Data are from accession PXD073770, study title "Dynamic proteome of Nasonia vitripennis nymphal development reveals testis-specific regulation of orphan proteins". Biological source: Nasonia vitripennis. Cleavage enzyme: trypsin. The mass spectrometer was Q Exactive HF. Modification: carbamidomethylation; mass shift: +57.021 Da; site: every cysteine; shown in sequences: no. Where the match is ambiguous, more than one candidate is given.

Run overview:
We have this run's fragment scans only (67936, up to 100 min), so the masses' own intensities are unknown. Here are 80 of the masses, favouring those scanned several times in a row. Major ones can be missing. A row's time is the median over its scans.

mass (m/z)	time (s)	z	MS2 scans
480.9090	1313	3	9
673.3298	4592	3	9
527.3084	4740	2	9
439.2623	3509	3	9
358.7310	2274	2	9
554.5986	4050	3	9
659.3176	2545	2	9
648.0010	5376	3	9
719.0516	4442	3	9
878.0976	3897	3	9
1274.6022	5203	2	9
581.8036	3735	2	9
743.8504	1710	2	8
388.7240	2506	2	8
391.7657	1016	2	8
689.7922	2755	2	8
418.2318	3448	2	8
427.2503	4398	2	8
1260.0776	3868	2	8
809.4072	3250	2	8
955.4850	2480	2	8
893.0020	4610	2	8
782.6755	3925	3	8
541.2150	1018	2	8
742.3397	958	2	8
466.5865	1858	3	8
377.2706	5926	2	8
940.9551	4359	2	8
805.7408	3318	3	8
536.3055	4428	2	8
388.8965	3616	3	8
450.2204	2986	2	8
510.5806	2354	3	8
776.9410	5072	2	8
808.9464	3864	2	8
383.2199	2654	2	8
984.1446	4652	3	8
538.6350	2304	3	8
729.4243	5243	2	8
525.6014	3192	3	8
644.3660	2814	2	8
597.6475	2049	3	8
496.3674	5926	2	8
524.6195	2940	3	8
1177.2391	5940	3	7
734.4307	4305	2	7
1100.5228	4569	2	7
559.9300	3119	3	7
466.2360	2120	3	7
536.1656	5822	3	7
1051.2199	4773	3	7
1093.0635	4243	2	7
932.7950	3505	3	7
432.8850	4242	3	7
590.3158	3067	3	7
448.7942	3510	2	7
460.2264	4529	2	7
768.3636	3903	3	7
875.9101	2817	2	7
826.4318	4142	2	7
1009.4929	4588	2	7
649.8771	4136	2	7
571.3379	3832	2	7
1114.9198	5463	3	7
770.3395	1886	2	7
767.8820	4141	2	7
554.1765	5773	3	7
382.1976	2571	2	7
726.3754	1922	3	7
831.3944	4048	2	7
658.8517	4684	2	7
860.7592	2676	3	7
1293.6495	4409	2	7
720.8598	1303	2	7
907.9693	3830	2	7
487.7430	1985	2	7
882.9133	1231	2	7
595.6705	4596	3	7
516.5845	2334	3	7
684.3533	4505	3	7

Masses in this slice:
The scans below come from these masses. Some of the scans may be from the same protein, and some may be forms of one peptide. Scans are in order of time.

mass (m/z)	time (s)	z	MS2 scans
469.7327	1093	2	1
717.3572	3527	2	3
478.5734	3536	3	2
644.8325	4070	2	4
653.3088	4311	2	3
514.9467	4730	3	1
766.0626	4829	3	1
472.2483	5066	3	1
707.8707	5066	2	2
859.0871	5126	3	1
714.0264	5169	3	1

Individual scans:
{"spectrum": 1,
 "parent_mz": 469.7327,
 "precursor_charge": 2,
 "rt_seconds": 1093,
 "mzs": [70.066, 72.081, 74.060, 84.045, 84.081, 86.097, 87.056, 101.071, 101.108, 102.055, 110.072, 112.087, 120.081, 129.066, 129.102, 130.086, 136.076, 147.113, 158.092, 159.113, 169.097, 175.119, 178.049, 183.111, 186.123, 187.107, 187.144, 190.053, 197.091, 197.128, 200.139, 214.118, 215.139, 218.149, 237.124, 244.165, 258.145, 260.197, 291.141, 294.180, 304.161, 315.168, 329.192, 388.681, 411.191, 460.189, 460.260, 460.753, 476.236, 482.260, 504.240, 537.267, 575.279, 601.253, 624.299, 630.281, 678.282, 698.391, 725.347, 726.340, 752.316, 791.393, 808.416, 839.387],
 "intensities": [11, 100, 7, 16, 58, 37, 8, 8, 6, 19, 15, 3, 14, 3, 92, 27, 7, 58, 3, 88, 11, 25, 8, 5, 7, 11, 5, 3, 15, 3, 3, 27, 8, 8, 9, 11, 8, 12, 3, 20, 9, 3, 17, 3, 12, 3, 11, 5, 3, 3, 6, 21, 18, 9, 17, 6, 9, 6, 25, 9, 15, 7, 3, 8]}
Fragment matches: {"147.113": "y1", "294.180": "y2", "537.267": "y5", "624.299": "y6", "725.347": "y7", "839.387": "y8", "214.118": "b2", "315.168": "b3", "129.102": "y1-H2O", "130.086": "y1-NH3", "411.191": "y8-H2O(2+)", "197.091": "b2-NH3", "186.123": "a2", "72.081": "immonium V", "74.060": "immonium T", "84.045": "immonium E-H2O", "84.081": "immonium K-NH3", "87.056": "immonium N", "101.108": "immonium K", "102.055": "immonium E", "120.081": "immonium F"}
Match: VNTSGGEFK (prob. 0.99)
From: a variant or close relative of Calponin (100114168, A0A7M7LIR2)

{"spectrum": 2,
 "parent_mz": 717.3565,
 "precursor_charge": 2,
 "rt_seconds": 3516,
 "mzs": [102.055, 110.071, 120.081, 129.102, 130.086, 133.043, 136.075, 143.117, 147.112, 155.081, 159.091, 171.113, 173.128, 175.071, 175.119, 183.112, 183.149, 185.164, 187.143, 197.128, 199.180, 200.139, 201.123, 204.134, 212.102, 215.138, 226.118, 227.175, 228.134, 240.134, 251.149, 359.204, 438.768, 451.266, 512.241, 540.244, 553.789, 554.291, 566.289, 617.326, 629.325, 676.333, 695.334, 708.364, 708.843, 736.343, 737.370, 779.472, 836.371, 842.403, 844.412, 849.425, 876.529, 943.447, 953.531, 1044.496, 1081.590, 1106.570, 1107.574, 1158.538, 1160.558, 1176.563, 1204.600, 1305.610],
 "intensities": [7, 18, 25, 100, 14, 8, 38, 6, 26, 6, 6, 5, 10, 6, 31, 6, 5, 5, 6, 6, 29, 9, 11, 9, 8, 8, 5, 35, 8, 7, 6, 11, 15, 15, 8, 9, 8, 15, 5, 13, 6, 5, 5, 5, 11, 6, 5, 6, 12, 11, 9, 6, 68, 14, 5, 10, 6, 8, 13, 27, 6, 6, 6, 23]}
Fragment matches: {"175.119": "y1", "451.266": "y3", "566.289": "y4", "695.334": "y5", "842.403": "y6", "943.447": "y7", "1044.496": "y8", "1158.538": "y9", "1305.610": "y10", "708.843": "precursor-NH3(2+)", "102.055": "immonium E", "120.081": "immonium F", "136.075": "immonium Y"}
Match: KFNTTFEDYLR (prob. 0.99)
From: Calponin (100114168, A0A7M7LIR2)

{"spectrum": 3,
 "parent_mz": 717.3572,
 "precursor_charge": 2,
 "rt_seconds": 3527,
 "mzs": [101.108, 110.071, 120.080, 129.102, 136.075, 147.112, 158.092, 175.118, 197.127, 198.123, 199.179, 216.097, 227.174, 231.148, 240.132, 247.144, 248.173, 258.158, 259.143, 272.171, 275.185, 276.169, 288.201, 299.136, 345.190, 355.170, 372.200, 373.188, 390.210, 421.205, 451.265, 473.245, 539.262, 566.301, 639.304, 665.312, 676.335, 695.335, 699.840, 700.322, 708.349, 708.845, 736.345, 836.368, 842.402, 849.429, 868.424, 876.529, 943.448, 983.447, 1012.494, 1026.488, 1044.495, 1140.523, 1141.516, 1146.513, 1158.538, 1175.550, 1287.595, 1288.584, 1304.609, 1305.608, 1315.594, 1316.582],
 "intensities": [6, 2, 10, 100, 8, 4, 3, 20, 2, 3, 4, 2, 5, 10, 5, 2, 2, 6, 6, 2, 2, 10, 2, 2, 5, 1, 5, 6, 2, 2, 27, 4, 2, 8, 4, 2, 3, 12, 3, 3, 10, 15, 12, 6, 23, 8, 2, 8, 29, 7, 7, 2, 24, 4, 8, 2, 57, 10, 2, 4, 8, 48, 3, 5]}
The same precursor as scan 2 and at about the same time. The peaks in common include scan 2's y1, y3, y5, y6, y7, y8, y9 and y10.
Fragment matches: {"175.118": "y1", "288.201": "y2", "451.265": "y3", "695.335": "y5", "842.402": "y6", "943.448": "y7", "1044.495": "y8", "1158.538": "y9", "1305.608": "y10", "276.169": "b2", "390.210": "b3", "868.424": "b7", "983.447": "b8", "1146.513": "b9", "158.092": "y1-NH3", "1026.488": "y8-H2O", "1140.523": "y9-H2O", "1141.516": "y9-NH3", "1287.595": "y10-H2O", "1288.584": "y10-NH3", "258.158": "b2-H2O", "259.143": "b2-NH3", "372.200": "b3-H2O", "373.188": "b3-NH3", "473.245": "b4-H2O", "101.108": "a1", "248.173": "a2", "708.349": "precursor-H2O(2+)", "708.845": "precursor-NH3(2+)", "216.097": "int. NT", "120.080": "immonium F", "136.075": "immonium Y"}
Match: KFNTTFEDYLR (prob. 0.99)
From: Calponin (100114168, A0A7M7LIR2)

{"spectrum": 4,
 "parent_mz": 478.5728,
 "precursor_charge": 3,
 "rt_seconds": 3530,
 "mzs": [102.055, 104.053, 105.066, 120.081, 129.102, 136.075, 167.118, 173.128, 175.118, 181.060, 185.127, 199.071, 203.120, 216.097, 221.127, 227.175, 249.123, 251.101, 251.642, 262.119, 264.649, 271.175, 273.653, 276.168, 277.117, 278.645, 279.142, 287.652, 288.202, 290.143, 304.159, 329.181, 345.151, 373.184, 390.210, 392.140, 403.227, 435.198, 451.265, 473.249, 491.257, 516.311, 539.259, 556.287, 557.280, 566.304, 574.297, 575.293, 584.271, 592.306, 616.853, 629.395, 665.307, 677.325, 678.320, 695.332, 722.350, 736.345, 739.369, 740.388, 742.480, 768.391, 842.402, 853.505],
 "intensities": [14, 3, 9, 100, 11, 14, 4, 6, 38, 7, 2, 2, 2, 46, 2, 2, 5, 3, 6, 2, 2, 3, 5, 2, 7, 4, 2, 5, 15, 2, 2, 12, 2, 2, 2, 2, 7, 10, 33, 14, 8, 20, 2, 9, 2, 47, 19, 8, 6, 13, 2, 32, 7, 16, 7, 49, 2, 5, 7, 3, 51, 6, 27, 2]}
Same neutral mass as scan 2, at another charge and at about the same time. The peaks in common include scan 2's y1, y3, y5 and y6.
Fragment matches: {"175.118": "y1", "288.202": "y2", "451.265": "y3", "695.332": "y5", "842.402": "y6", "276.168": "b2", "390.210": "b3", "491.257": "b4", "592.306": "b5", "739.369": "b6", "271.175": "y2-NH3", "677.325": "y5-H2O", "373.184": "b3-NH3", "473.249": "b4-H2O", "574.297": "b5-H2O", "287.652": "b5-H2O(2+)", "722.350": "b6-NH3", "221.127": "int. TF-CO", "249.123": "int. TF", "262.119": "int. FN", "277.117": "int. FE", "392.140": "int. FED", "102.055": "immonium E", "120.081": "immonium F", "136.075": "immonium Y"}
Match: KFNTTFEDYLR (prob. 0.99)
From: Calponin (100114168, A0A7M7LIR2)
Likely also present: SQLLILDR [z=2] - b2 216.097, y2 290.143, b3 329.181, y3 403.227, y4 516.311, y5 629.395, y6 742.480

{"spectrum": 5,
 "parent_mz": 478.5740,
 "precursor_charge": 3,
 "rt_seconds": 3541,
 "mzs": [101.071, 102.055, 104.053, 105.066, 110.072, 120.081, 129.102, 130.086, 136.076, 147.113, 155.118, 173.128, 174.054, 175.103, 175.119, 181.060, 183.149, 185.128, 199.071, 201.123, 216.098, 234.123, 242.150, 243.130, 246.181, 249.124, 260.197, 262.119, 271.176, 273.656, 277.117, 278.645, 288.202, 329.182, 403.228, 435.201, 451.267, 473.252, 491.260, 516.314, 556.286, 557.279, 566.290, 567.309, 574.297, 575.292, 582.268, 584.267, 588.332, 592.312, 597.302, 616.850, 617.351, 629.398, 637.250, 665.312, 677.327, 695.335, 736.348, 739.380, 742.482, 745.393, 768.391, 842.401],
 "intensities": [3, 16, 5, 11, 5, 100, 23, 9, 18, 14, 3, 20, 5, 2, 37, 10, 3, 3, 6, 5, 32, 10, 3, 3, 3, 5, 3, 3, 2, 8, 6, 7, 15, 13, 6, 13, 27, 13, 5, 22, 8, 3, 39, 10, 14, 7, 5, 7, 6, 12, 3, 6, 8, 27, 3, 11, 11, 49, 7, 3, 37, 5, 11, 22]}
Same neutral mass as scan 3, in a different charge state and at about the same time. The peaks in common include that scan's y1, y2, y3, y5 and y6.
Fragment matches: {"175.119": "y1", "288.202": "y2", "451.267": "y3", "566.290": "y4", "695.335": "y5", "842.401": "y6", "491.260": "b4", "592.312": "b5", "739.380": "b6", "271.176": "y2-NH3", "677.327": "y5-H2O", "473.252": "b4-H2O", "574.297": "b5-H2O", "575.292": "b5-NH3", "234.123": "int. FN-CO", "249.124": "int. TF", "262.119": "int. FN", "277.117": "int. FE", "102.055": "immonium E", "120.081": "immonium F", "136.076": "immonium Y"}
Match: KFNTTFEDYLR (prob. 0.99)
From: Calponin (100114168, A0A7M7LIR2)
Likely also present: SQLLILDR [z=2] - b2 216.098, b3 329.182, y3 403.228, y4 516.314, y5 629.398, y6 742.482

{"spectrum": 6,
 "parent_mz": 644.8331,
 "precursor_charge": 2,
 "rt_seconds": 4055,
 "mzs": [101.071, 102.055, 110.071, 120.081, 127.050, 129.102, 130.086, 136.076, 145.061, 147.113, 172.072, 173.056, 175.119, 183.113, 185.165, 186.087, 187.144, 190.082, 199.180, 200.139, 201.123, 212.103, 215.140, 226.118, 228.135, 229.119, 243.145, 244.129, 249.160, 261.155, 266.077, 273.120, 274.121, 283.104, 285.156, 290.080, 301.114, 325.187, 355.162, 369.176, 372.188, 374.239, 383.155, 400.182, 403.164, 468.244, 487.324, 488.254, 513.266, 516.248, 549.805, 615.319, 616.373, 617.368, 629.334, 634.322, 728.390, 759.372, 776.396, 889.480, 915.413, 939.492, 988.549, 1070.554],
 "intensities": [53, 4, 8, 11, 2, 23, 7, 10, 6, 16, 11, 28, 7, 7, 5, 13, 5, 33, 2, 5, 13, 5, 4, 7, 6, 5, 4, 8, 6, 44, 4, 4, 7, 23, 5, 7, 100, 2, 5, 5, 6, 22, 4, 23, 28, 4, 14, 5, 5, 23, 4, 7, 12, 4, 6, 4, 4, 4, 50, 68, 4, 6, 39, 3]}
Fragment matches: {"147.113": "y1", "261.155": "y2", "374.239": "y3", "487.324": "y4", "776.396": "y6", "889.480": "y7", "988.549": "y8", "173.056": "b2", "301.114": "b3", "400.182": "b4", "513.266": "b5", "129.102": "y1-H2O", "130.086": "y1-NH3", "243.145": "y2-H2O", "244.129": "y2-NH3", "759.372": "y6-NH3", "549.805": "y9-H2O(2+)", "283.104": "b3-H2O", "383.155": "b4-NH3", "145.061": "a2", "273.120": "a3", "372.188": "a4", "186.087": "int. GQ", "200.139": "int. QV-CO", "228.135": "int. QV", "274.121": "int. LC", "285.156": "int. GQV", "290.080": "int. CE", "403.164": "int. LCE", "516.248": "int. LCEL", "101.071": "immonium Q", "102.055": "immonium E"}
Match: DGQVLCELINK (prob. 0.99)
From: Calponin (100114168, A0A7M7LIR2)

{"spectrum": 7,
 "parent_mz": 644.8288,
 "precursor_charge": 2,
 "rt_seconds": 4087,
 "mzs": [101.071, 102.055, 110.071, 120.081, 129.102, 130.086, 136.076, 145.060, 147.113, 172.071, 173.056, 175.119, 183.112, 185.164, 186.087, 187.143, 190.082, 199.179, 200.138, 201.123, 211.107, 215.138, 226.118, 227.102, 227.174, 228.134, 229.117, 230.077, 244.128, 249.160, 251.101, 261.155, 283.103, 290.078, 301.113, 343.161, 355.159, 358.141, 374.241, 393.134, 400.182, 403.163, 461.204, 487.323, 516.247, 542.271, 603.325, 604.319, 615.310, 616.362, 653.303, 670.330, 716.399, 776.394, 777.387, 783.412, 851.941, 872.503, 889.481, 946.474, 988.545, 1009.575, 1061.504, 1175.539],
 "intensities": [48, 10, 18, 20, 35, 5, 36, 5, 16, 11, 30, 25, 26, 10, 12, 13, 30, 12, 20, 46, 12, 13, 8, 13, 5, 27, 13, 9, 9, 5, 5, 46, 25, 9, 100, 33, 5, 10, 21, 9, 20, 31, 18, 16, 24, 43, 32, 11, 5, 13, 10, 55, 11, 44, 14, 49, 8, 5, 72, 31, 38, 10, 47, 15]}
The same precursor as scan 6. Recurring here: that scan's b4, y1, y2, y3, y4, y6, y7 and y8.
Fragment matches: {"147.113": "y1", "261.155": "y2", "374.241": "y3", "487.323": "y4", "616.362": "y5", "776.394": "y6", "889.481": "y7", "988.545": "y8", "173.056": "b2", "301.113": "b3", "400.182": "b4", "129.102": "y1-H2O", "130.086": "y1-NH3", "244.128": "y2-NH3", "283.103": "b3-H2O", "145.060": "a2", "403.163": "int. LCE", "516.247": "int. LCEL", "101.071": "immonium Q", "102.055": "immonium E"}
Match: DGQVLCELINK (prob. 0.90)
From: Calponin (100114168, A0A7M7LIR2)

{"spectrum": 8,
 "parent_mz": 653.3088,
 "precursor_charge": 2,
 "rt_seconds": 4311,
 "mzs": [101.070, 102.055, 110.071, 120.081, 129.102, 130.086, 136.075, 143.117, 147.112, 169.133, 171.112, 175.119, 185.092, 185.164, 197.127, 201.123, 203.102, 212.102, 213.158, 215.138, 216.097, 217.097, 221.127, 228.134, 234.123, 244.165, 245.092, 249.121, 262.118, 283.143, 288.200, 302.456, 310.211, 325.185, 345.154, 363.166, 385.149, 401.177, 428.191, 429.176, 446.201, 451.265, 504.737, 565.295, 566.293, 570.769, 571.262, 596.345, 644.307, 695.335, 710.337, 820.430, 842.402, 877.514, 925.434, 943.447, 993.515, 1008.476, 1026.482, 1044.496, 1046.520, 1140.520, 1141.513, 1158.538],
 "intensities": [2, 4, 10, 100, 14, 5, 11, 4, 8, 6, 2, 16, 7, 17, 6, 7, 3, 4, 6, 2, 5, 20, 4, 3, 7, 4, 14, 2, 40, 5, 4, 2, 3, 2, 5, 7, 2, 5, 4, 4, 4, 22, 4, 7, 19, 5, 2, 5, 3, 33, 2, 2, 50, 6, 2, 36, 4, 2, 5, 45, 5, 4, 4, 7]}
Relative to scan 4, the neutral mass is about 128.09 Da lighter. Recurring here: scan 4's y1, y2, y3, y5 and y6. Shifted by that mass: scan 4's b3 to 262.118 (b2 here), b4 to 363.166 (b3 here).
Fragment matches: {"175.119": "y1", "288.200": "y2", "451.265": "y3", "566.293": "y4", "695.335": "y5", "842.402": "y6", "943.447": "y7", "1044.496": "y8", "1158.538": "y9", "262.118": "b2", "363.166": "b3", "925.434": "y7-H2O", "1026.482": "y8-H2O", "1140.520": "y9-H2O", "1141.513": "y9-NH3", "570.769": "y9-H2O(2+)", "571.262": "y9-NH3(2+)", "245.092": "b2-NH3", "345.154": "b3-H2O", "446.201": "b4-H2O", "234.123": "a2", "644.307": "precursor-H2O(2+)", "185.092": "int. TT-H2O", "203.102": "int. TT", "216.097": "int. NT", "221.127": "int. TF-CO", "249.121": "int. TF", "102.055": "immonium E", "120.081": "immonium F", "136.075": "immonium Y"}
Match: FNTTFEDYLR (prob. 0.99)
From: Calponin (100114168, A0A7M7LIR2)

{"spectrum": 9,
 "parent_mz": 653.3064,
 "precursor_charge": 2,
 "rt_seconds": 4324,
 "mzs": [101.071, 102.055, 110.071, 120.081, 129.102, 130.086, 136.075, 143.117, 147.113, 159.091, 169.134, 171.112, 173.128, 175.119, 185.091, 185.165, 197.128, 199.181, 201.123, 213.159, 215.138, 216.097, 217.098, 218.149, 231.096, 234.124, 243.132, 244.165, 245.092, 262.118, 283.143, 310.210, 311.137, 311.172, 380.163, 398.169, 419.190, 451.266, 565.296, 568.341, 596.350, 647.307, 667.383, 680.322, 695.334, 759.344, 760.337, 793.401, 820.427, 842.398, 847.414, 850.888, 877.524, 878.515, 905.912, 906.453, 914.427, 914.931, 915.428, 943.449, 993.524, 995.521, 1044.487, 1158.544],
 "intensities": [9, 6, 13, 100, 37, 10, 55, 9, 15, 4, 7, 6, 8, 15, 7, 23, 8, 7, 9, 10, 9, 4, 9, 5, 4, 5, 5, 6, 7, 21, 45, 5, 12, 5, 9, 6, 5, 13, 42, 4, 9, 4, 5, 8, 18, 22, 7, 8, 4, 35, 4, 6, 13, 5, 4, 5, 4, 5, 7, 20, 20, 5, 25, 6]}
The same precursor as scan 8 and at about the same time. The peaks in common include scan 8's b2, y1, y3, y5, y6, y7, y8 and y9.
Fragment matches: {"175.119": "y1", "451.266": "y3", "695.334": "y5", "842.398": "y6", "943.449": "y7", "1044.487": "y8", "1158.544": "y9", "262.118": "b2", "245.092": "b2-NH3", "234.124": "a2", "102.055": "immonium E", "120.081": "immonium F", "136.075": "immonium Y"}
Match: FNTTFEDYLR (prob. 0.99)
From: Calponin (100114168, A0A7M7LIR2)

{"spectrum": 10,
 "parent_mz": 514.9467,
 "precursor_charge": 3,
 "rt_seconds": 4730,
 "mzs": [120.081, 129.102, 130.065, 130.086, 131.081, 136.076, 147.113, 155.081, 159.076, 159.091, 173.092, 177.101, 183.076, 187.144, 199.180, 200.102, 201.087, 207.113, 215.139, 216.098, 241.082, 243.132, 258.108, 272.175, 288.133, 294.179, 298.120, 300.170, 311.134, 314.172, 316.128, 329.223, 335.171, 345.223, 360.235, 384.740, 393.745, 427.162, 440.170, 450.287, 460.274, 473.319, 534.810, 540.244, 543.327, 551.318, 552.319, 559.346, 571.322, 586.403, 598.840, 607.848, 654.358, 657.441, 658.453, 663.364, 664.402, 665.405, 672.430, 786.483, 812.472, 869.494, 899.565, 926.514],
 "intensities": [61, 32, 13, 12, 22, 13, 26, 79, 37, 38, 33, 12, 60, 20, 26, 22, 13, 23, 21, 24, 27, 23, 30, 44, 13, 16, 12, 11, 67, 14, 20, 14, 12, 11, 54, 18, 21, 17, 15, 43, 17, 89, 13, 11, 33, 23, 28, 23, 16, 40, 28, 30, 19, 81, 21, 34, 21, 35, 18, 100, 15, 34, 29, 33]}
Fragment matches: {"147.113": "y1", "360.235": "y3", "473.319": "y4", "586.403": "y5", "657.441": "y6", "329.223": "y6(2+)", "786.483": "y7", "393.745": "y7(2+)", "899.565": "y8", "450.287": "y8(2+)", "543.327": "y9(2+)", "607.848": "y10(2+)", "201.087": "b2", "129.102": "y1-H2O", "130.086": "y1-NH3", "384.740": "y7-H2O(2+)", "534.810": "y9-NH3(2+)", "598.840": "y10-H2O(2+)", "663.364": "y11-NH3(2+)", "183.076": "b2-H2O", "311.134": "b3-H2O", "173.092": "a2", "200.102": "int. AQ", "215.139": "int. IE-CO", "243.132": "int. IE", "258.108": "int. QE", "272.175": "int. WI-CO", "288.133": "int. EW-CO", "298.120": "int. EW-H2O", "300.170": "int. WI", "314.172": "int. IEA", "316.128": "int. EW", "159.091": "immonium W"}
Match: EAQEWIEAIIGRK (prob. 0.99)
From: Calponin (100114168, A0A7M7LIR2)

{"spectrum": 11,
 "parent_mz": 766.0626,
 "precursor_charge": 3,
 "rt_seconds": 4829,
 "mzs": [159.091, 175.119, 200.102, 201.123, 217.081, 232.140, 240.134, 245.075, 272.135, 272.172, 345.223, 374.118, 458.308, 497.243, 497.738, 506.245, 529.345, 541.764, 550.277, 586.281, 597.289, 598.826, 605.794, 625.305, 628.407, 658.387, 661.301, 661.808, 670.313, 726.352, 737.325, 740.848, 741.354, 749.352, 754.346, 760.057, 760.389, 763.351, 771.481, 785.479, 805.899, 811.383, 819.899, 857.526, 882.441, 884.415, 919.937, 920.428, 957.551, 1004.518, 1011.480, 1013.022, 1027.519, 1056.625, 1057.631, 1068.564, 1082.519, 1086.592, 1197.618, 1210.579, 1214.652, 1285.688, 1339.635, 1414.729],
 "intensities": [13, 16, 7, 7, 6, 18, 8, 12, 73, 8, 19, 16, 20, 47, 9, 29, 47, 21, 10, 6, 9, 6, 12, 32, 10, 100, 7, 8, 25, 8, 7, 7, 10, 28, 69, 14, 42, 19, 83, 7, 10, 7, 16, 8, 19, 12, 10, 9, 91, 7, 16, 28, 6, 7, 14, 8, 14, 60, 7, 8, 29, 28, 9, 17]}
Fragment matches: {"175.119": "y1", "232.140": "y2", "345.223": "y3", "458.308": "y4", "529.345": "y5", "658.387": "y6", "957.551": "y8", "1086.592": "y9", "1214.652": "y10", "1285.688": "y11", "1414.729": "y12", "1013.022": "y17(2+)", "272.135": "b2", "497.243": "b4", "625.305": "b5", "754.346": "b6", "882.441": "b7", "1011.480": "b8", "506.245": "b8(2+)", "1082.519": "b9", "541.764": "b9(2+)", "1210.579": "b10", "605.794": "b10(2+)", "670.313": "b11(2+)", "763.351": "b12(2+)", "819.899": "b13(2+)", "884.415": "b14(2+)", "919.937": "b15(2+)", "1197.618": "y10-NH3", "598.826": "y10-H2O(2+)", "737.325": "b6-NH3", "811.383": "b13-NH3(2+)", "726.352": "a6", "760.057": "precursor-H2O(3+)", "760.389": "precursor-NH3(3+)", "200.102": "int. AQ", "159.091": "immonium W"}
Match: RDPQQEKEAQEWIEAIIGR (prob. 0.99)
From: Calponin (100114168, A0A7M7LIR2)

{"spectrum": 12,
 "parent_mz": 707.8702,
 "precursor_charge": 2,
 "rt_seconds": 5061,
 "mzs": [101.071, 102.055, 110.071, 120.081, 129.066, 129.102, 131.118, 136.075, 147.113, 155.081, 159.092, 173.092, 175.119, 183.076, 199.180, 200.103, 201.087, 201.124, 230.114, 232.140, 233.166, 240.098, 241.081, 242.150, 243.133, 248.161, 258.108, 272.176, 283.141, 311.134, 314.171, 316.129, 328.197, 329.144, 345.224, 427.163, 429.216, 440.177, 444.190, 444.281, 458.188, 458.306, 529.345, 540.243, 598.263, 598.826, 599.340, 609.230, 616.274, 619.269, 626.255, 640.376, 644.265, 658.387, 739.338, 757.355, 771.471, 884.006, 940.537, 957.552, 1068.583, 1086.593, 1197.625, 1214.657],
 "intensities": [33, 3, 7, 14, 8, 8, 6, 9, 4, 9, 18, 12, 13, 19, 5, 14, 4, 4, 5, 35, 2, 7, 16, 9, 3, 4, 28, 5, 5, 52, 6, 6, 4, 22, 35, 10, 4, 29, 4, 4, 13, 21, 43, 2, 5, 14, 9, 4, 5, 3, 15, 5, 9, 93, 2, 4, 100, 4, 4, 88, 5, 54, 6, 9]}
Relative to scan 10, this peptide measures about 128.09 Da lighter. Shared peaks include that scan's b2. Moved by the same mass: that scan's y3 to 232.140 (y2 here), y4 to 345.224 (y3 here), y5 to 458.306 (y4 here), y6 to 529.345 (y5 here), y7 to 658.387 (y6 here).
Fragment matches: {"175.119": "y1", "232.140": "y2", "345.224": "y3", "458.306": "y4", "529.345": "y5", "658.387": "y6", "771.471": "y7", "957.552": "y8", "1086.593": "y9", "1214.657": "y10", "201.087": "b2", "329.144": "b3", "458.188": "b4", "644.265": "b5", "757.355": "b6", "328.197": "y3-NH3", "640.376": "y6-H2O", "1068.583": "y9-H2O", "1197.625": "y10-NH3", "598.826": "y10-H2O(2+)", "183.076": "b2-H2O", "311.134": "b3-H2O", "440.177": "b4-H2O", "626.255": "b5-H2O", "739.338": "b6-H2O", "102.055": "a1", "173.092": "a2", "616.274": "a5", "200.103": "int. AQ", "230.114": "int. QE-CO", "240.098": "int. QE-H2O", "243.133": "int. IE", "258.108": "int. QE", "314.171": "int. IEA", "316.129": "int. EW", "429.216": "int. EWI", "444.190": "int. QEW", "101.071": "immonium Q", "159.092": "immonium W"}
Match: EAQEWIEAIIGR (prob. 0.99)
From: Calponin (100114168, A0A7M7LIR2)

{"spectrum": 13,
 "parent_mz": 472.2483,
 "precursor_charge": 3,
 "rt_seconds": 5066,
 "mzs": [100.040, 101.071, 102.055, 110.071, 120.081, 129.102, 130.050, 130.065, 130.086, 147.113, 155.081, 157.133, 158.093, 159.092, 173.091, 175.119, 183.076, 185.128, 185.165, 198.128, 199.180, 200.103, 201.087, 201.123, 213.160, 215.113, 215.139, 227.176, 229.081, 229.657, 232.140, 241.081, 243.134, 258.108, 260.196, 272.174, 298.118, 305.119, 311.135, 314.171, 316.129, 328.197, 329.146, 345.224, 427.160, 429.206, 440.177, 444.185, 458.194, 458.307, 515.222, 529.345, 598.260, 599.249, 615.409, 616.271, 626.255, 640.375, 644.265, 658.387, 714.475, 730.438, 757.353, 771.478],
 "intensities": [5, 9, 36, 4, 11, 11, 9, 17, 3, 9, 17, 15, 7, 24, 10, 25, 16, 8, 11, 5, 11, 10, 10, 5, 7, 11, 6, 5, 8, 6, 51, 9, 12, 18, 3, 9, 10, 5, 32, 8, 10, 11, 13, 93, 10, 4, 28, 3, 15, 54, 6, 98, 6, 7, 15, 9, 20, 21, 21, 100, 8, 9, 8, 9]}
The same neutral mass as scan 12, at another charge and at about the same time. Recurring here: that scan's b6, y1, y2, y3, y4, y5, y6 and y7.
Fragment matches: {"175.119": "y1", "232.140": "y2", "345.224": "y3", "458.307": "y4", "229.657": "y4(2+)", "529.345": "y5", "658.387": "y6", "771.478": "y7", "201.087": "b2", "329.146": "b3", "644.265": "b5", "757.353": "b6", "158.093": "y1-NH3", "215.113": "y2-NH3", "328.197": "y3-NH3", "640.375": "y6-H2O", "183.076": "b2-H2O", "311.135": "b3-H2O", "440.177": "b4-H2O", "626.255": "b5-H2O", "102.055": "a1", "173.091": "a2", "616.271": "a5", "157.133": "int. AI-CO", "185.128": "int. AI", "199.180": "int. II-CO", "200.103": "int. AQ", "215.139": "int. IE-CO", "227.176": "int. II", "243.134": "int. IE", "258.108": "int. QE", "298.118": "int. EW-H2O", "314.171": "int. IEA", "316.129": "int. EW", "444.185": "int. QEW", "515.222": "int. AQEW", "101.071": "immonium Q", "159.092": "immonium W"}
Match: EAQEWIEAIIGR (prob. 0.99)
From: Calponin (100114168, A0A7M7LIR2)

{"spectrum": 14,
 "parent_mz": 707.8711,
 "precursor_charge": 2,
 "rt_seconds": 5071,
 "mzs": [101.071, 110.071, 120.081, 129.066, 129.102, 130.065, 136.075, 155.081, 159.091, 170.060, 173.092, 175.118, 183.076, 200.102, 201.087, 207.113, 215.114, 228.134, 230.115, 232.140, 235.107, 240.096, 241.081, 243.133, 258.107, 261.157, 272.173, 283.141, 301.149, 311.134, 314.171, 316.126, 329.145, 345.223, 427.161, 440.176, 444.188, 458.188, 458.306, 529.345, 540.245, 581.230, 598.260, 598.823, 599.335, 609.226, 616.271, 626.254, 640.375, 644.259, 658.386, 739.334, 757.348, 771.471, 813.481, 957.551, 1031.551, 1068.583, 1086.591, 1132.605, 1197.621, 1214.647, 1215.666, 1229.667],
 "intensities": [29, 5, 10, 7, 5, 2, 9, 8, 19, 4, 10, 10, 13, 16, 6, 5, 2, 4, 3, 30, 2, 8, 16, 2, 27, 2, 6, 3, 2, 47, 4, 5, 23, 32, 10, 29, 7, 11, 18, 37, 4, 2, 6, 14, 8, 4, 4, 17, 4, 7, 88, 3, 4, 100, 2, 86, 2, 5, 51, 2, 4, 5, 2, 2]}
The same precursor as scan 12 and at about the same time. Shared peaks include that scan's y3, y4, y5, y6, y7, y8, y9 and y10.
Fragment matches: {"175.118": "y1", "232.140": "y2", "345.223": "y3", "458.306": "y4", "529.345": "y5", "658.386": "y6", "771.471": "y7", "957.551": "y8", "1086.591": "y9", "1214.647": "y10", "201.087": "b2", "329.145": "b3", "458.188": "b4", "644.259": "b5", "757.348": "b6", "215.114": "y2-NH3", "640.375": "y6-H2O", "1068.583": "y9-H2O", "1197.621": "y10-NH3", "598.823": "y10-H2O(2+)", "183.076": "b2-H2O", "311.134": "b3-H2O", "440.176": "b4-H2O", "626.254": "b5-H2O", "739.334": "b6-H2O", "173.092": "a2", "301.149": "a3", "616.271": "a5", "200.102": "int. AQ", "230.115": "int. QE-CO", "240.096": "int. QE-H2O", "243.133": "int. IE", "258.107": "int. QE", "314.171": "int. IEA", "316.126": "int. EW", "444.188": "int. QEW", "101.071": "immonium Q", "159.091": "immonium W"}
Match: EAQEWIEAIIGR (prob. 0.99)
From: Calponin (100114168, A0A7M7LIR2)

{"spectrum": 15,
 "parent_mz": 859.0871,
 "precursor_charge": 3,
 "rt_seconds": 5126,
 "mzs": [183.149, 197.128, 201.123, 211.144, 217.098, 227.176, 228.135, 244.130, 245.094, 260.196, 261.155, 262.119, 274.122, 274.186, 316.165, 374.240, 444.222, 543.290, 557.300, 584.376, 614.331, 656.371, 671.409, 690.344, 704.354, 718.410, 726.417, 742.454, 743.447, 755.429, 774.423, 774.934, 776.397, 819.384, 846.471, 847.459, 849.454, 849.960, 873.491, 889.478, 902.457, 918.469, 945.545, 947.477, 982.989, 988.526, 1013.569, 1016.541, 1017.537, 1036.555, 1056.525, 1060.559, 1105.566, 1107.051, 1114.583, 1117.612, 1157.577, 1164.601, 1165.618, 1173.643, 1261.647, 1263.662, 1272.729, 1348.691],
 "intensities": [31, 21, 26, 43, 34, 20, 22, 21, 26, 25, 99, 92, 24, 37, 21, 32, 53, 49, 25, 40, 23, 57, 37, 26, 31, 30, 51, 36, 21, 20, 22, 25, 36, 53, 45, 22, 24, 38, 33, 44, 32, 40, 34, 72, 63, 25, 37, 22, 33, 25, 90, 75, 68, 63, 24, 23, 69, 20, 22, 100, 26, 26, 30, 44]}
Compared with scan 6, this peptide measures about 1286.59 Da heavier. Shared peaks include scan 6's y2, y3, y6 and y7.
Fragment matches: {"261.155": "y2", "374.240": "y3", "776.397": "y6", "889.478": "y7", "918.469": "y15(2+)", "982.989": "y16(2+)", "1056.525": "y17(2+)", "1107.051": "y18(2+)", "1157.577": "y19(2+)", "262.119": "b2", "244.130": "y2-NH3", "245.094": "b2-NH3"}
Match: FNTTFEDYLRDGQVLCELINK (prob. 0.99)
From: Calponin (100114168, A0A7M7LIR2)

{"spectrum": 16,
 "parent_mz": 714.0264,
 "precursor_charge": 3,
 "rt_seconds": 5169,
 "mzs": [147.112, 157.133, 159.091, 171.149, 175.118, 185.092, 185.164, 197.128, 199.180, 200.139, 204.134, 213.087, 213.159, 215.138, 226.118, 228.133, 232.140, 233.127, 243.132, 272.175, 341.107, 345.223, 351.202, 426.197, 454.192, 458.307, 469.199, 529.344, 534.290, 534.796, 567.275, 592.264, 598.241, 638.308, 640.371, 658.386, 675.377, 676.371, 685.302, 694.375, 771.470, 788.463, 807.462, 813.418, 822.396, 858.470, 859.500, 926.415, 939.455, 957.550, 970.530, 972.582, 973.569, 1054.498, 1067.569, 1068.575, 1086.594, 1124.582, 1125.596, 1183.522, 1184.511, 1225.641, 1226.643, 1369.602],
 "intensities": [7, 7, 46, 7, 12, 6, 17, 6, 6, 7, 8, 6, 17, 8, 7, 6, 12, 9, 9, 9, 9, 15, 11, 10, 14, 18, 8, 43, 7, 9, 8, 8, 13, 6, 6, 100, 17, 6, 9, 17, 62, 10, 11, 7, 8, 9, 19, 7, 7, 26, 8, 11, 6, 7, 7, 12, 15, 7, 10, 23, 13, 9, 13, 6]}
Relative to scan 11, this peptide measures about 156.11 Da lighter. The peaks in common include scan 11's y1, y2, y3, y4, y5, y6, y8 and y9. Moved by the same mass, divided by the ion's charge: that scan's b5 to 469.199 (b4 here), b6 to 598.241 (b5 here), b9 to 926.415 (b8 here), b11(2+) to 592.264 (b10(2+) here), b12(2+) to 685.302 (b11(2+) here).
Fragment matches: {"175.118": "y1", "232.140": "y2", "345.223": "y3", "458.307": "y4", "529.344": "y5", "658.386": "y6", "771.470": "y7", "957.550": "y8", "1086.594": "y9", "213.087": "b2", "469.199": "b4", "598.241": "b5", "926.415": "b8", "1183.522": "b10", "592.264": "b10(2+)", "1369.602": "b11", "685.302": "b11(2+)", "640.371": "y6-H2O", "1068.575": "y9-H2O", "534.796": "y9-H2O(2+)", "185.092": "a2", "215.138": "int. IE-CO", "226.118": "int. PQ", "243.132": "int. IE", "159.091": "immonium W"}
Match: DPQQEKEAQEWIEAIIGR (prob. 0.99)
From: Calponin (100114168, A0A7M7LIR2)
Likely also present: VLINAMNGVTGPYITEIFGK [z=3] - y1 147.112, y2 204.134, b2 213.159, y3 351.202, y6 694.375, y7 807.462, y9 1067.569, y11 1225.641

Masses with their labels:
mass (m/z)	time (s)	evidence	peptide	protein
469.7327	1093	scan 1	VNTSGGEFK	a variant or close relative of Calponin (A0A7M7LIR2)
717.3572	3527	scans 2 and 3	KFNTTFEDYLR	Calponin (A0A7M7LIR2)
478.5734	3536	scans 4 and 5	KFNTTFEDYLR	Calponin (A0A7M7LIR2)
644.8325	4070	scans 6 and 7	DGQVLCELINK	Calponin (A0A7M7LIR2)
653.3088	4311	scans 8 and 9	FNTTFEDYLR	Calponin (A0A7M7LIR2)
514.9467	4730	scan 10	EAQEWIEAIIGRK	Calponin (A0A7M7LIR2)
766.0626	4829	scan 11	RDPQQEKEAQEWIEAIIGR	Calponin (A0A7M7LIR2)
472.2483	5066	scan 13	EAQEWIEAIIGR	Calponin (A0A7M7LIR2)
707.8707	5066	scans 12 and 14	EAQEWIEAIIGR	Calponin (A0A7M7LIR2)
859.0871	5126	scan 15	FNTTFEDYLRDGQVLCELINK	Calponin (A0A7M7LIR2)
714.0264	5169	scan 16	DPQQEKEAQEWIEAIIGR	Calponin (A0A7M7LIR2)

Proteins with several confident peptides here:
- Scans 1, 2, 3, 4, 5, 6, 7, 8, 9, 10, 11, 12, 13, 14, 15 and 16: 9 peptides of Calponin (100114168, A0A7M7LIR2) or of its close relatives.